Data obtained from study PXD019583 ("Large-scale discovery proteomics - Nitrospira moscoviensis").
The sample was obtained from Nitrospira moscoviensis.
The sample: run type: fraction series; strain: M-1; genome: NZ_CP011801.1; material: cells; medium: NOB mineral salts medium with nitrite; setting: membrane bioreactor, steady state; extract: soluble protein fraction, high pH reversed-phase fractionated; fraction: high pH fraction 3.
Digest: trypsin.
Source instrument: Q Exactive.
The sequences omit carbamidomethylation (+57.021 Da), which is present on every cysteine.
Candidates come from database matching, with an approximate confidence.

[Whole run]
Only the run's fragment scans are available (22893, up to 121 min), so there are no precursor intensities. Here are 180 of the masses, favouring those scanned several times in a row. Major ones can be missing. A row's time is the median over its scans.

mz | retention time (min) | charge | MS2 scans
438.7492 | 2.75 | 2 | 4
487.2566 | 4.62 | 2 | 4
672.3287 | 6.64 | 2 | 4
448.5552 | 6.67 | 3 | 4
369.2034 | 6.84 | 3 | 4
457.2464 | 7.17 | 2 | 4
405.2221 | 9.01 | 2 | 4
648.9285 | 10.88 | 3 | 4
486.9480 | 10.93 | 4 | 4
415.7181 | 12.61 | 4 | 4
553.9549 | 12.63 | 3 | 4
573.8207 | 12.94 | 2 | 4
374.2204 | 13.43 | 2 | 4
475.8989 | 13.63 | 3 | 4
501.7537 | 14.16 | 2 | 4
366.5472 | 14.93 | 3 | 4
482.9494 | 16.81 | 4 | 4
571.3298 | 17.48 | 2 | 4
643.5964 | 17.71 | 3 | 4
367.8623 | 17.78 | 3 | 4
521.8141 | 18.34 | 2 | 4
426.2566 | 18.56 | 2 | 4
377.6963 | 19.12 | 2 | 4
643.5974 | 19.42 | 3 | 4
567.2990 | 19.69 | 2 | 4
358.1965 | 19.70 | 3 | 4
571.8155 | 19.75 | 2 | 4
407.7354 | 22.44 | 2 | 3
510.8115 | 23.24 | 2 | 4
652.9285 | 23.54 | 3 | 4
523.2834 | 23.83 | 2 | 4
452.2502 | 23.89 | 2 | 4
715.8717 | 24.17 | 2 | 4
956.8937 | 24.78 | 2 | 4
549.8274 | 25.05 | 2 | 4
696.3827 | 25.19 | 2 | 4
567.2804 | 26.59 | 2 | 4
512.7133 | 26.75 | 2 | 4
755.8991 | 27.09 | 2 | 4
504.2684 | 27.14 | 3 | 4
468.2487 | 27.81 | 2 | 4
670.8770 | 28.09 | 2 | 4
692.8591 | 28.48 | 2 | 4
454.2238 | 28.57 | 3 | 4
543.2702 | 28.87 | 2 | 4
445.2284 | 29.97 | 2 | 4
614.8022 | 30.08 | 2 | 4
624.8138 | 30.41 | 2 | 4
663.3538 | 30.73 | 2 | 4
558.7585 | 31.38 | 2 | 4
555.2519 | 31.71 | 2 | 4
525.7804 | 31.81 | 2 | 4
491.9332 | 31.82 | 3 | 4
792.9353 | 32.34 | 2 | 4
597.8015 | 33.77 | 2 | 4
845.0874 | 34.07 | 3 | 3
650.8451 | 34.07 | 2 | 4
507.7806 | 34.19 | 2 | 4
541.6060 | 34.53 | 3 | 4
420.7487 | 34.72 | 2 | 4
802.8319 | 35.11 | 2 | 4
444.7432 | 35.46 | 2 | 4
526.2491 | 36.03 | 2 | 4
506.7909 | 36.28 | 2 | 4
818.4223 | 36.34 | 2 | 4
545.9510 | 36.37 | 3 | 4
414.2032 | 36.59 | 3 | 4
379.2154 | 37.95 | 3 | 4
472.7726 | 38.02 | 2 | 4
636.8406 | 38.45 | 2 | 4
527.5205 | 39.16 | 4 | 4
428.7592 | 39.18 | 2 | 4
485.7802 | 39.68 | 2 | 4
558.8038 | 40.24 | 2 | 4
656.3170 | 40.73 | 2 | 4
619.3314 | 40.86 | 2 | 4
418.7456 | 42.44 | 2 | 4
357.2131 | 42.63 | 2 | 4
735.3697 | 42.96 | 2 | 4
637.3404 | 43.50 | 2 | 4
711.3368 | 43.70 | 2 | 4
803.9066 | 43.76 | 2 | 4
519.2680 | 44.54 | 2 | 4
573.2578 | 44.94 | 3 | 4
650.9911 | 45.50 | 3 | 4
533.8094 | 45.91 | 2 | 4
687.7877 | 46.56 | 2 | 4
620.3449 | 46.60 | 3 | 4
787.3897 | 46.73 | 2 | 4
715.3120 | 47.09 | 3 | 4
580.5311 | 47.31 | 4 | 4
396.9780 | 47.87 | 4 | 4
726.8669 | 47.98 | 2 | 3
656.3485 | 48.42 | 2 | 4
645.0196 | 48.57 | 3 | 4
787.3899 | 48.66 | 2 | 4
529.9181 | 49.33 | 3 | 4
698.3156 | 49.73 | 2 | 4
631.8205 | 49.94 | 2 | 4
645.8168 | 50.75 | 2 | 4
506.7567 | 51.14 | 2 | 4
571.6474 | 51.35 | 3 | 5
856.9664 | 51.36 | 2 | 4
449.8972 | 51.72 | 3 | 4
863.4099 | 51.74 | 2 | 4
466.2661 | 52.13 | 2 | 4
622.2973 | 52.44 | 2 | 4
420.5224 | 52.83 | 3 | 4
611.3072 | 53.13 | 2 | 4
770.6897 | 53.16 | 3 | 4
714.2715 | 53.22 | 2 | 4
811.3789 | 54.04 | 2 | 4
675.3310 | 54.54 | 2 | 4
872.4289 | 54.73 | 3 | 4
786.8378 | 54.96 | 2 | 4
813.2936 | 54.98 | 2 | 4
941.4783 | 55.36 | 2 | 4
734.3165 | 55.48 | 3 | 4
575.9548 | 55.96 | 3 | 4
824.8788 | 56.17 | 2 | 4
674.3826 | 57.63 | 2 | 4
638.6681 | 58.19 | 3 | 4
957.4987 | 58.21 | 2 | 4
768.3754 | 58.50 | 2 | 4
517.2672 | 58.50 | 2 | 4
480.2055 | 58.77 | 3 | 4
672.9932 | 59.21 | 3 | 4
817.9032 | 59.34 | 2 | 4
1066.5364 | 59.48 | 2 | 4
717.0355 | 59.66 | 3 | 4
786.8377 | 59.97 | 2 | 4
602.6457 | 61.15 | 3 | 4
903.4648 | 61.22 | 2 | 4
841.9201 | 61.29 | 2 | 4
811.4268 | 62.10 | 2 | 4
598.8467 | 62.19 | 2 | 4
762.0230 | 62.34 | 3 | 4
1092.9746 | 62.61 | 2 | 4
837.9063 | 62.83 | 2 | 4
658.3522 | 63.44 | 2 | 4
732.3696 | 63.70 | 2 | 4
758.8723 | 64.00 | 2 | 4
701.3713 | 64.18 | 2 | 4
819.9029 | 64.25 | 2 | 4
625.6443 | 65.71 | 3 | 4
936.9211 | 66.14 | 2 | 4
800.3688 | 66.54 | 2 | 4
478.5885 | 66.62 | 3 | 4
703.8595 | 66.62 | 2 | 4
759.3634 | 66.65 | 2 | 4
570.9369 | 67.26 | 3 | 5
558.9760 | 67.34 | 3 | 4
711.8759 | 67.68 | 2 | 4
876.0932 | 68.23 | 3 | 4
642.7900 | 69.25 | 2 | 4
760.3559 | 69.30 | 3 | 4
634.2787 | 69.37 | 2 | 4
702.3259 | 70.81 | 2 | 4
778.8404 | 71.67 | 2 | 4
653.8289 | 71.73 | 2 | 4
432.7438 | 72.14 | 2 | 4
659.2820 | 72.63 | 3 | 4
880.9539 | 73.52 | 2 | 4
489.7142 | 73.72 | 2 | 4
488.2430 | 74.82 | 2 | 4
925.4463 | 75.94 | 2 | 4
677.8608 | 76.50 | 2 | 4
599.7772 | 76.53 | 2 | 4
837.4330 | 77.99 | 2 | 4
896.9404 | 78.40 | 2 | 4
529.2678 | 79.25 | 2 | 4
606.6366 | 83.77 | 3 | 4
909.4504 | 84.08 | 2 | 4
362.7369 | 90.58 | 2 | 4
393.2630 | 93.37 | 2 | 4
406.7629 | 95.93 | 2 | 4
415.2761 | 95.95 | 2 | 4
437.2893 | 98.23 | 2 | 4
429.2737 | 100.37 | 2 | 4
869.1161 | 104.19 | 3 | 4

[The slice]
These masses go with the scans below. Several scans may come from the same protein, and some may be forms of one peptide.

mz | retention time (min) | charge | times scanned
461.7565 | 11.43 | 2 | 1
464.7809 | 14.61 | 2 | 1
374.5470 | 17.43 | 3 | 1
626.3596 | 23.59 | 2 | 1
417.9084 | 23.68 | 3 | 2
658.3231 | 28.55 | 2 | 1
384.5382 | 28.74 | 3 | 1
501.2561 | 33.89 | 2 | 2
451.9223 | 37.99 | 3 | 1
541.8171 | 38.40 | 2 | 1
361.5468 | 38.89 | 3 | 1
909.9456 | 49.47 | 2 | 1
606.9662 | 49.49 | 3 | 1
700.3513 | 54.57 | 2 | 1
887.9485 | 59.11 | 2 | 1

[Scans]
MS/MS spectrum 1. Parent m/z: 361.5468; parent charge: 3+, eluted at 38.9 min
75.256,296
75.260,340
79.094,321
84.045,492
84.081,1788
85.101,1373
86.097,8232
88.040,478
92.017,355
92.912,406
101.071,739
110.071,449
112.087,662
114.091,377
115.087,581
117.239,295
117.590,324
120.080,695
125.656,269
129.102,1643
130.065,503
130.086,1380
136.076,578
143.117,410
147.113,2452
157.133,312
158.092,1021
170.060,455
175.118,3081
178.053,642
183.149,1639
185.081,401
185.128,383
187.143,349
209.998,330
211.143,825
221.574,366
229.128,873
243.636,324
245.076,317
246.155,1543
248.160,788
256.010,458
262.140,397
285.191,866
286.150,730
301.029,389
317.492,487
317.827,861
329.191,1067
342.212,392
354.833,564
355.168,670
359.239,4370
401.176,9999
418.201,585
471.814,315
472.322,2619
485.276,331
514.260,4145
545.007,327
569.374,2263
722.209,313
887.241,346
Rank 1: REDIPLLAR
How sure: 0.99
Alternatives: n/a
Ion assignments:
ion	m/z
imm(E-18)	84.045
imm(L/I)	86.097
imm(D)	88.040
imm(R-17)	112.087
internal LA-28	157.133
y1-17	158.092
y1	175.118
internal IP-28	183.149
internal LA	185.128
internal IP	211.143
y2-17	229.128
internal ED	245.076
y2	246.155
y5(2+)	285.191
b2	286.150
y3-17	342.212
y3	359.239
b3	401.176
y4	472.322
b4	514.260
y5	569.374

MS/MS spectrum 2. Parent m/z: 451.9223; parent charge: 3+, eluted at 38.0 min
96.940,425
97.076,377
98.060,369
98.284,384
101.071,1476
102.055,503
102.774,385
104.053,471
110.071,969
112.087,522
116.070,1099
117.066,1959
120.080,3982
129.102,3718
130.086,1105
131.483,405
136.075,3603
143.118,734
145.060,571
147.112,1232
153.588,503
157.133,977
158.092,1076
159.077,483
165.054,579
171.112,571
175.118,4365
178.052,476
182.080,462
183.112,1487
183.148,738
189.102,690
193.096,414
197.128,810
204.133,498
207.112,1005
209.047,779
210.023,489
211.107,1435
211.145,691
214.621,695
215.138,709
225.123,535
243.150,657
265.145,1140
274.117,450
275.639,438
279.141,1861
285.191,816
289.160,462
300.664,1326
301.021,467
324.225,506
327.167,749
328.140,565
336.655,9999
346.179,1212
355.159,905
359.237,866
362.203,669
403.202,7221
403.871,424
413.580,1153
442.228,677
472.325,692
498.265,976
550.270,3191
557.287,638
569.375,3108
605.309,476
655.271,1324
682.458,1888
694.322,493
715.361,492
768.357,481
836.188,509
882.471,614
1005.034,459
Against scan 1, this peptide measures about 271.13 Da heavier. Shared peaks include that scan's y1, y3, y4, y5 and y5(2+).
Rank 1: DRREDIPLLAR
How sure: 0.99
Alternatives: n/a
Ion assignments:
ion	m/z
imm(E)	102.055
imm(R-17)	112.087
y1-17	158.092
y1	175.118
b3(2+)	214.621
b4(2+)	279.141
y5(2+)	285.191
internal IPL	324.225
b5-17(2+)	328.140
b5(2+)	336.655
y3	359.237
y10(3+)	413.580
y4	472.325
b8(2+)	498.265
y5	569.375
b5-17	655.271
y6	682.458
b6-17	768.357

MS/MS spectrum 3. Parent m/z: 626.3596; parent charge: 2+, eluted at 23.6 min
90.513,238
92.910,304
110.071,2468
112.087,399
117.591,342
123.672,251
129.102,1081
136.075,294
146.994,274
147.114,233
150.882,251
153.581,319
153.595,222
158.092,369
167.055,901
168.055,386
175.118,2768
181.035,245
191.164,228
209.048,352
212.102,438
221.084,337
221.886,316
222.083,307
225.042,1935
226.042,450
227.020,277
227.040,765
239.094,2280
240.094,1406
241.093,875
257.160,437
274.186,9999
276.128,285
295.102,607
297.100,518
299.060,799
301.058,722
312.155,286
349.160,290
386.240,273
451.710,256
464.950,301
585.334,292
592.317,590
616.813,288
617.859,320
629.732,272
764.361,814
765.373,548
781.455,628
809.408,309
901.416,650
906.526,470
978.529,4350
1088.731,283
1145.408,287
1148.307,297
Rank 1: VGGTRPVPVDVR
How sure: 0.90
Alternatives: n/a
Ion assignments:
ion	m/z
imm(R-17)	112.087
a2	129.102
y1-17	158.092
y1	175.118
y2-17	257.160
y2	274.186
internal PVD	312.155
y5	585.334
y7	781.455
b10	978.529

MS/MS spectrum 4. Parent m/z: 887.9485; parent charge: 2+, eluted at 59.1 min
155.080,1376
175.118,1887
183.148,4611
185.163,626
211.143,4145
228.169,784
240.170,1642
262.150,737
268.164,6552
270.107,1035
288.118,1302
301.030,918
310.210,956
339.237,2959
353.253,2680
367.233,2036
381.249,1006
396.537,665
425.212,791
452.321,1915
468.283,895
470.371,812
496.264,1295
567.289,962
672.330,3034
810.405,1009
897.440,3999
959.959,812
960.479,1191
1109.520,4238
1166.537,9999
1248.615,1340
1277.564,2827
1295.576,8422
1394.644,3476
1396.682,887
Rank 1: IGPLVEGPDSAATAAYSR
How sure: 0.99
Alternatives: n/a
Ion assignments:
ion	m/z
internal GP	155.080
y1	175.118
internal PL-28	183.148
internal PL	211.143
a3	240.170
y2	262.150
b3	268.164
internal GPD	270.107
internal PLV	310.210
a4	353.253
internal GPLV	367.233
b4	381.249
y3	425.212
y5	567.289
y8	810.405
y9	897.440
y11	1109.520
y12	1166.537
y13-18	1277.564
y13	1295.576
y14	1394.644

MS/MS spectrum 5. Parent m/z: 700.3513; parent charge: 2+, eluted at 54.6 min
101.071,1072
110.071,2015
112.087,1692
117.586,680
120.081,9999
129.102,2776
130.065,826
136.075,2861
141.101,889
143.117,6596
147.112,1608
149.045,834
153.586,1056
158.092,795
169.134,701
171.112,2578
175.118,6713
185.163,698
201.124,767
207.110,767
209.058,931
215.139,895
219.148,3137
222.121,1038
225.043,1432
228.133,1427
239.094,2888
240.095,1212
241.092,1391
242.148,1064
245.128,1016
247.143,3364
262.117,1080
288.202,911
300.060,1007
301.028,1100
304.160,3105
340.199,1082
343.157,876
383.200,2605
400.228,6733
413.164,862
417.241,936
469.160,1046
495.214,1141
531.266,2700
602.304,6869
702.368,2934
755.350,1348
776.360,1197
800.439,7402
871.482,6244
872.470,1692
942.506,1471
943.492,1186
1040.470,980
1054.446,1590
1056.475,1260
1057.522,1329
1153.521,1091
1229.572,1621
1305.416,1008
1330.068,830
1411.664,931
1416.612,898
Rank 1: GIGDDAAVVAMPAGR
How sure: 0.99
Alternatives: n/a
Ion assignments:
ion	m/z
imm(R-17)	112.087
a2	143.117
y1-17	158.092
b2	171.112
y1	175.118
b3	228.133
internal AAV	242.148
b4	343.157
y4-17	383.200
y4	400.228
y5	531.266
y6	602.304
y8	800.439
y9	871.482
y10	942.506
y11	1057.522
y13	1229.572

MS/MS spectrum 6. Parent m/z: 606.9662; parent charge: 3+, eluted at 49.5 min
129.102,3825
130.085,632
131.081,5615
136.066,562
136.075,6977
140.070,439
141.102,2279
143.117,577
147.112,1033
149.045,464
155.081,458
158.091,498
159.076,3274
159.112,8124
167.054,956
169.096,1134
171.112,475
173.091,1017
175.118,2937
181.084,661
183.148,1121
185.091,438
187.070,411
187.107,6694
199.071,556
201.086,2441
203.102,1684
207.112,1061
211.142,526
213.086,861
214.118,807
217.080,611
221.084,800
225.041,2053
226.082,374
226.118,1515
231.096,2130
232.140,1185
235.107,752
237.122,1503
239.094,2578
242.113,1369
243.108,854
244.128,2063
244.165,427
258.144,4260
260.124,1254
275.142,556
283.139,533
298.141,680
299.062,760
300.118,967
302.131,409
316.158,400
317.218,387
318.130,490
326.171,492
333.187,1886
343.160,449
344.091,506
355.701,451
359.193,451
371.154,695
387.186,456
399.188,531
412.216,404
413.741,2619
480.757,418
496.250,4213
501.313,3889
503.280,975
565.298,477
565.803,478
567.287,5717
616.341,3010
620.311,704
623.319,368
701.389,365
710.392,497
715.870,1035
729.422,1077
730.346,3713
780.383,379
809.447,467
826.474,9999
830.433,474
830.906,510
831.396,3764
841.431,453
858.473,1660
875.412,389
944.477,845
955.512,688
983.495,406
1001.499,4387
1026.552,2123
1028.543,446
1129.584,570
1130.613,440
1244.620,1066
Rank 1: SATESVDKGLTYAYTGR
How sure: 0.99
Alternatives: n/a
Ion assignments:
ion	m/z
a2	131.081
imm(Y)	136.075
y1-17	158.091
b2	159.076
y1	175.118
y2	232.140
b3-18	242.113
b3	260.124
y5-18(2+)	275.142
internal TES-18	300.118
internal ATE	302.131
y3-17	316.158
internal TES	318.130
y3	333.187
b4-18	371.154
y4	496.250
y10(2+)	565.298
y10(2+) M+1	565.803
y5	567.287
y13(2+)	715.870
y6	730.346
y14(2+)	780.383
y15(2+)	830.906
y7	831.396
b9	875.412
y8	944.477
y9-18	983.495
y9	1001.499
y10	1129.584
y11	1244.620
Looks chimeric with: SVAEPLDGGLVR/2 at m/z 606.83, with b2 187.107, b3 258.144, b4 387.186, y5 501.313, y6 616.341, y7 729.422, y8 826.474, y9 955.512, y10 1026.552

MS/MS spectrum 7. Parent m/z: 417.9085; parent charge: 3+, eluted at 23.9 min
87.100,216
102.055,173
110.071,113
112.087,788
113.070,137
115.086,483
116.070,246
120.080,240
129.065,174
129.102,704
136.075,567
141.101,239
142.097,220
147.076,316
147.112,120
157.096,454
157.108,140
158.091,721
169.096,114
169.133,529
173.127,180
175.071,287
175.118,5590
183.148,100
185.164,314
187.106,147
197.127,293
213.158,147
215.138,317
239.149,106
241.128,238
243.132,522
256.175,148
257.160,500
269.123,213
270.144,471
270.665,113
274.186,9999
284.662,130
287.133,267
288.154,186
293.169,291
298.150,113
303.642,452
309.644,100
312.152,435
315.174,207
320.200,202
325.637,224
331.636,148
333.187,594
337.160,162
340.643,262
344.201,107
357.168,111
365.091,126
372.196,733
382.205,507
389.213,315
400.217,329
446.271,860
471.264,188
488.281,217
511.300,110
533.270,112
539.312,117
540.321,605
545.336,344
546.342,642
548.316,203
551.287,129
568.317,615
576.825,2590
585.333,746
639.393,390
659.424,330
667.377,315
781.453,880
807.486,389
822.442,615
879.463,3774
The same neutral mass as scan 3, in a different charge state and at about the same time. The peaks in common include that scan's y1, y2, y5 and y7.
Rank 1: VGGTRPVPVDVR
How sure: 0.99
Alternatives: n/a
Ion assignments:
ion	m/z
imm(R-17)	112.087
a2	129.102
b2	157.096
y1-18	157.108
y1-17	158.091
internal PV-28	169.133
y1	175.118
internal PV	197.127
y2-18	256.175
y2-17	257.160
y2	274.186
b6(2+)	284.662
y5(2+)	293.169
internal PVD	312.152
internal GTR	315.174
internal GGTR	372.196
y3	389.213
b5	471.264
y4	488.281
a6	540.321
y10(2+)	548.316
b6-17	551.287
b6	568.317
y11(2+)	576.825
y5	585.333
y7	781.453
Looks chimeric with: SSLVLGTR/2 at m/z 416.75, with b2 175.071, b3 288.154, y3 333.187, y4 446.271, y5 545.336

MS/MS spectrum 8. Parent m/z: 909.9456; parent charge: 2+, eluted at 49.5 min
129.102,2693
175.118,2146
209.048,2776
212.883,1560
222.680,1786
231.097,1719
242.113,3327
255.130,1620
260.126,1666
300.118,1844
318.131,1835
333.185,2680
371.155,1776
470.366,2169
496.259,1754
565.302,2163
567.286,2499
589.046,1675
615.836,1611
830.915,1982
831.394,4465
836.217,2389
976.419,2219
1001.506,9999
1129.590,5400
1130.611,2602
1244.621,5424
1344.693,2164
Same neutral mass as scan 6, at another charge and at about the same time. The peaks in common include scan 6's y4, y5, y7, y9, y10, y10(2+), y11 and y15(2+).
Rank 1: SATESVDKGLTYAYTGR
How sure: 0.99
Alternatives: n/a
Ion assignments:
ion	m/z
y1	175.118
internal TE	231.097
b3-18	242.113
b3	260.126
internal TES-18	300.118
internal TES	318.131
y3	333.185
b4-18	371.155
y4	496.259
y10(2+)	565.302
y5	567.286
y15(2+)	830.915
y7	831.394
y9	1001.506
y10	1129.590
y11	1244.621

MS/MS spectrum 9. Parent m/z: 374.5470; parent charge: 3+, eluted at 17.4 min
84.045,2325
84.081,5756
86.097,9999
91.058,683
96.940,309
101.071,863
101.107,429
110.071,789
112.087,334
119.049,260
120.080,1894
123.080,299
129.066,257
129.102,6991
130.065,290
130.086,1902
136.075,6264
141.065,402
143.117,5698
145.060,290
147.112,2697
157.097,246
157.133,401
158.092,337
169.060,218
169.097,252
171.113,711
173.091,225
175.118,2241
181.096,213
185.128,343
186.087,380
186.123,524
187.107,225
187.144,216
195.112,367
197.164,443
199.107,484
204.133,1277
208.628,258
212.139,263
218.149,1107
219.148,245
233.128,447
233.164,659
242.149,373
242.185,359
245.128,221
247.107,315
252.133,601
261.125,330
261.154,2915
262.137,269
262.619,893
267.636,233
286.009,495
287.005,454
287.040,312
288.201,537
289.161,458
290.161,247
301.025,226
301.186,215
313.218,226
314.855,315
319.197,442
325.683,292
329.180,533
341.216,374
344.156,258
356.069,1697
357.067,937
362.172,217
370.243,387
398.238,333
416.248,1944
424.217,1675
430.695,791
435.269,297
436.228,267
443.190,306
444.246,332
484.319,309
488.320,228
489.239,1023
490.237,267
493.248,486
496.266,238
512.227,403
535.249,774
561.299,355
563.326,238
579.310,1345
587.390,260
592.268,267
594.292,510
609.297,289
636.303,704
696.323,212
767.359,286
Rank 1: IKLASGQYGGK
How sure: 0.99
Alternatives: n/a
Ion assignments:
ion	m/z
imm(Q-17)	84.045
imm(K-17)	84.081
imm(L/I)	86.097
imm(Q)	101.071
imm(K)	101.107
y1-18	129.102
y1-17	130.086
imm(Y)	136.075
y1	147.112
y2-18	186.123
y2-17	187.107
y2	204.133
b2	242.185
y3	261.154
internal LASG	329.180
internal ASGQ	344.156
y4	424.217
y10-17(2+)	496.266
y5-17	535.249
y6-17	592.268
y6	609.297
y7	696.323
y8	767.359

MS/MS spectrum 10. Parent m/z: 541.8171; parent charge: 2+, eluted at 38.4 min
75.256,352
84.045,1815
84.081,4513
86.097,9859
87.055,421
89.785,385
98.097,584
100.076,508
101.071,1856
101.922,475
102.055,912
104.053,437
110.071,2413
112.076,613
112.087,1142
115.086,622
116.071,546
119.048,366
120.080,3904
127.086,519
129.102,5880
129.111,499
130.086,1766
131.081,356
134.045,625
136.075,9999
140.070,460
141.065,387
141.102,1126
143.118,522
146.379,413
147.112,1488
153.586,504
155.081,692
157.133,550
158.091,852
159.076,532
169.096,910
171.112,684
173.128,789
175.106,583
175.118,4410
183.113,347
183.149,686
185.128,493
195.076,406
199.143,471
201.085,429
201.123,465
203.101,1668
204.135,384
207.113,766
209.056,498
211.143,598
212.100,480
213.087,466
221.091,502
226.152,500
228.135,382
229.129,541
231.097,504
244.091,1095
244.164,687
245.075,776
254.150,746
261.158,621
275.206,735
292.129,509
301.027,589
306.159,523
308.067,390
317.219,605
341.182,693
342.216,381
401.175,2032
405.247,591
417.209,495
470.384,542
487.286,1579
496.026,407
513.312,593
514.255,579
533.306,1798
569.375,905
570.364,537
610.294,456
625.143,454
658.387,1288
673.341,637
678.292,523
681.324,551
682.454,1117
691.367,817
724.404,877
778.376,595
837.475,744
Same neutral mass as scan 1, in a different charge state and at about the same time. Recurring here: scan 1's b3, b4, y1 and y5.
Rank 1: REDIPLLAR
How sure: 0.99
Alternatives: n/a
Ion assignments:
ion	m/z
imm(E-18)	84.045
imm(L/I)	86.097
imm(E)	102.055
imm(R-17)	112.087
a1	129.111
y1-17	158.091
y1	175.118
y2-17	229.129
b5(2+)	306.159
y3-17	342.216
b3	401.175
b4	514.255
precursor-17(2+)	533.306
y5	569.375
y6	682.454
b6	724.404
b7	837.475

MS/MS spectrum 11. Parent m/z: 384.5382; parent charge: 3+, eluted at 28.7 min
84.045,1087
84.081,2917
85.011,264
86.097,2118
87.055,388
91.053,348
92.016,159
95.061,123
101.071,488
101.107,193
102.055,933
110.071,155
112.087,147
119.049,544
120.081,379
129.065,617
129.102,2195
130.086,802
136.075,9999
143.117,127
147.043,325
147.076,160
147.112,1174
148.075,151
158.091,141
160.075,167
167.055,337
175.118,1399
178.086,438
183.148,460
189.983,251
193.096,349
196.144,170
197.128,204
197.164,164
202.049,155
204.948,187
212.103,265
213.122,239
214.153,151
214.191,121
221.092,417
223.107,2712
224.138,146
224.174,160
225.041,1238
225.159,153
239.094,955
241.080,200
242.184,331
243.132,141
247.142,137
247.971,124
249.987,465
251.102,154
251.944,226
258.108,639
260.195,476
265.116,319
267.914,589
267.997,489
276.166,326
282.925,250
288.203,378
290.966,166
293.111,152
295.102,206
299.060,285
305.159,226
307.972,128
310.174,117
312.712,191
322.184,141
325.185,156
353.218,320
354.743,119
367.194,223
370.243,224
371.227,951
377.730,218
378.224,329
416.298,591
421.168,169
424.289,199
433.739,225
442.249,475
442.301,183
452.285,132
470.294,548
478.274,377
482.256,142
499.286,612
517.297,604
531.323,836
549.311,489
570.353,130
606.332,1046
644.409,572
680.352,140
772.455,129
Rank 1: SYEQIDKLR
How sure: 0.99
Alternatives: n/a
Ion assignments:
ion	m/z
imm(E-18)	84.045
imm(K-17)	84.081
imm(L/I)	86.097
imm(Q)	101.071
imm(K)	101.107
imm(E)	102.055
imm(R-17)	112.087
imm(Y)	136.075
y1-17	158.091
y1	175.118
a2	223.107
b2	251.102
y2	288.203
y6-18(2+)	377.730
y6-17(2+)	378.224
y3	416.298
internal YEQ	421.168
y7-18(2+)	442.249
internal IDKL	470.294
y4	531.323
y5	644.409
y6	772.455

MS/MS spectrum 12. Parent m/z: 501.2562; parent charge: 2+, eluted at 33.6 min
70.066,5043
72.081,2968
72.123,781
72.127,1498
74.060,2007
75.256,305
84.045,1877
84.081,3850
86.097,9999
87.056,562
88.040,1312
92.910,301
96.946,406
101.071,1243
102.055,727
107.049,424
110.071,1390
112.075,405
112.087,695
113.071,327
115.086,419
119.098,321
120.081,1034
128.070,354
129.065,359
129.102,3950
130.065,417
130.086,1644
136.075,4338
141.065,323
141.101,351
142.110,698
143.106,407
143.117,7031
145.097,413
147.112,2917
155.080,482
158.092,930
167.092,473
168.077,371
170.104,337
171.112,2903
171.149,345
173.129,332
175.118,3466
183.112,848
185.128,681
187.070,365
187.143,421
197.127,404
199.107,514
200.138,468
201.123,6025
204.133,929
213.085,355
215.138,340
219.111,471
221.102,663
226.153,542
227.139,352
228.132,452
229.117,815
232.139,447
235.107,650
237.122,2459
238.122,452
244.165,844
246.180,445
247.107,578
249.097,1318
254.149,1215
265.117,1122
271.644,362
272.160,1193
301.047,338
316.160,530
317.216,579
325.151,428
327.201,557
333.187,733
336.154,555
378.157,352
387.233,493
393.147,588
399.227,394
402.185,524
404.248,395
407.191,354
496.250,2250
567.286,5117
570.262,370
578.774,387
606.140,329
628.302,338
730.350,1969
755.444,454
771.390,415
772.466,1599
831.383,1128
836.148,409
Relative to scan 8, the neutral mass is about 817.38 Da lighter. The peaks in common include scan 8's y1, y3, y4 and y5.
Rank 1: GLTYAYTGR
How sure: 0.99
Alternatives: n/a
Ion assignments:
ion	m/z
imm(T)	74.060
imm(L/I)	86.097
imm(R-17)	112.087
imm(Y)	136.075
a2	143.117
y1-17	158.092
b2	171.112
y1	175.118
y2	232.139
a3	244.165
b3-18	254.149
b3	272.160
y3-17	316.160
y3	333.187
internal TYA	336.154
y4	496.250
y5	567.286
y6	730.350

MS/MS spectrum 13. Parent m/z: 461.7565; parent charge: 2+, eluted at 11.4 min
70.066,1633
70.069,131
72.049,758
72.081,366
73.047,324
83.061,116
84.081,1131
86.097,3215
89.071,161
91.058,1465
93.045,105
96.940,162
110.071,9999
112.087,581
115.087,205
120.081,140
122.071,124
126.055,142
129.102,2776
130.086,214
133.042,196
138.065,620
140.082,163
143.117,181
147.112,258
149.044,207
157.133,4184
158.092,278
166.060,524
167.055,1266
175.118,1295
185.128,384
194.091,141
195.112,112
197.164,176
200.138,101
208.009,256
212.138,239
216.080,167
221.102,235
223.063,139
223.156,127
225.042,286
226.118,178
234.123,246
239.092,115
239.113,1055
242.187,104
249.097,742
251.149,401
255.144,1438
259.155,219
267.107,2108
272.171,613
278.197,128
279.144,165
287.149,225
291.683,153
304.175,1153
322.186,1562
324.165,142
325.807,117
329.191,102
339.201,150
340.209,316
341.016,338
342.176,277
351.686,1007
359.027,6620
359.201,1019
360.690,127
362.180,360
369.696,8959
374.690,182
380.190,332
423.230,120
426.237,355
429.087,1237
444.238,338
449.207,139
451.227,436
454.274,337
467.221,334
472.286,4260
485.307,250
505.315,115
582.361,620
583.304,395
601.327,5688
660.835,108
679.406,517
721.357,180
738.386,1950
Rank 1: AIHELSPR
How sure: 0.99
Alternatives: n/a
Ion assignments:
ion	m/z
imm(P)	70.066
imm(L/I)	86.097
imm(H)	110.071
imm(R-17)	112.087
a2	157.133
y1-17	158.092
y1	175.118
b2	185.128
internal IH-28	223.156
b4(2+)	226.118
internal HE-28	239.113
internal HE-18	249.097
internal IH	251.149
y2-17	255.144
internal HE	267.107
y2	272.171
b3-18	304.175
b3	322.186
y3-17	342.176
y3	359.201
y6-18(2+)	360.690
internal IHE-18	362.180
y6(2+)	369.696
internal IHE	380.190
a4	423.230
y7(2+)	426.237
b4	451.227
y4-18	454.274
internal HELS	467.221
y4	472.286
y5	601.327
y6-17	721.357
y6	738.386

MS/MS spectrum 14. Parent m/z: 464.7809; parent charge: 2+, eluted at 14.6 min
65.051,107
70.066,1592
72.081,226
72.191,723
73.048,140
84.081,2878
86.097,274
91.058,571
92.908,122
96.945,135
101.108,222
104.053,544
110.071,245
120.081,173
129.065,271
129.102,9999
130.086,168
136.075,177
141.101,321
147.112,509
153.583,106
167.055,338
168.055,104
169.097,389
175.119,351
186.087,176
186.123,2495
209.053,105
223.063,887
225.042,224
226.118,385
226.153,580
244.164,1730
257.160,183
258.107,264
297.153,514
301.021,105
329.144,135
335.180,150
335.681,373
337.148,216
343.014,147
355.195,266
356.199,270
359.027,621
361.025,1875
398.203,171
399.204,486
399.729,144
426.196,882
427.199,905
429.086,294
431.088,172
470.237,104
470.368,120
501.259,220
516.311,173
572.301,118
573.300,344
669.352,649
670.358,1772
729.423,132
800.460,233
Rank 1: KANVLLDR
How sure: 0.90
Alternatives: n/a
Ion assignments:
ion	m/z
imm(V)	72.081
imm(K-17)	84.081
imm(L/I)	86.097
a1	101.108
y1	175.119
b3-17	297.153
y4	516.311
y6	729.423
y7	800.460

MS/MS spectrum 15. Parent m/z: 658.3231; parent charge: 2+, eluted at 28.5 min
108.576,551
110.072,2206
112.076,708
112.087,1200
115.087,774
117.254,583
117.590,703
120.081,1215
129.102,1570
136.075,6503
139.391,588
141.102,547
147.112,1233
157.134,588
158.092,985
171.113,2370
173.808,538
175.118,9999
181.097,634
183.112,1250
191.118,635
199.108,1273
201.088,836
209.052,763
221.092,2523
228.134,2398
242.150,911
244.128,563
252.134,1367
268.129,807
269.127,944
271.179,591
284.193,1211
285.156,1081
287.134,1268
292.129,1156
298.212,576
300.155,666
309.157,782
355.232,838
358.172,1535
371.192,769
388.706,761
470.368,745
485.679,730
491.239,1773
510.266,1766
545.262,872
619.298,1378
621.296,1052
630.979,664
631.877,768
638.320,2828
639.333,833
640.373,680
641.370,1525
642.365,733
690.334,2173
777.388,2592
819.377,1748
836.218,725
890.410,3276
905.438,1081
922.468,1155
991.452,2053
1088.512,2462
Rank 1: INPTAEAQGGAMR
How sure: 0.99
Alternatives: n/a
Ion assignments:
ion	m/z
imm(R-17)	112.087
y1-17	158.092
y1	175.118
b2	228.134
y5	491.239
y6	619.298
y7	690.334
y8	819.377
y9	890.410
y10	991.452
y11	1088.512

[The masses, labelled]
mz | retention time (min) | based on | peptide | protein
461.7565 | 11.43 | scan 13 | AIHELSPR | nifA
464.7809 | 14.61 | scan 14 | KANVLLDR | rplT
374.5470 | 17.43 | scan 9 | IKLASGQYGGK | rplT
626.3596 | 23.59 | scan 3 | VGGTRPVPVDVR | nifA
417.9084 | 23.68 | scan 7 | VGGTRPVPVDVR | nifA
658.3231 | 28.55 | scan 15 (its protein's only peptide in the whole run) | INPTAEAQGGAMR | Diaminopimelate decarboxylase (A0A0K2GGN1) (rests on one peptide)
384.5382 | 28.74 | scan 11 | SYEQIDKLR | nifA
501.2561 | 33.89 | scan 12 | GLTYAYTGR | rplT
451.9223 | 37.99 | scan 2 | DRREDIPLLAR | nifA
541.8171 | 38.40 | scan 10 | REDIPLLAR | nifA
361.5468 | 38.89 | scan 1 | REDIPLLAR | nifA
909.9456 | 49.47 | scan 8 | SATESVDKGLTYAYTGR | rplT
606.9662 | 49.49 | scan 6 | SATESVDKGLTYAYTGR | rplT
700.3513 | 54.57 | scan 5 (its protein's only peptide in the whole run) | GIGDDAAVVAMPAGR | thiL (rests on one peptide)
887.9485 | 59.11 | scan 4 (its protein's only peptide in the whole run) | IGPLVEGPDSAATAAYSR | Uncharacterized protein (A0A0K2G6I1) (rests on one peptide)

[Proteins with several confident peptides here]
- Scans 1, 2, 3, 7, 10, 11 and 13: 5 peptides of Nif-specific regulatory protein NifA (nifA, A0A0K2GIZ6). These scans cover residues 167-175, 238-245, 322-333 and 371-381 of its 508 residues.
- Scans 6, 8, 9, 12 and 14: 4 peptides of Large ribosomal subunit protein bL20 (rplT, A0A0K2G7B9). These scans cover residues 18-28, 34-50 and 85-92 of its 122 residues.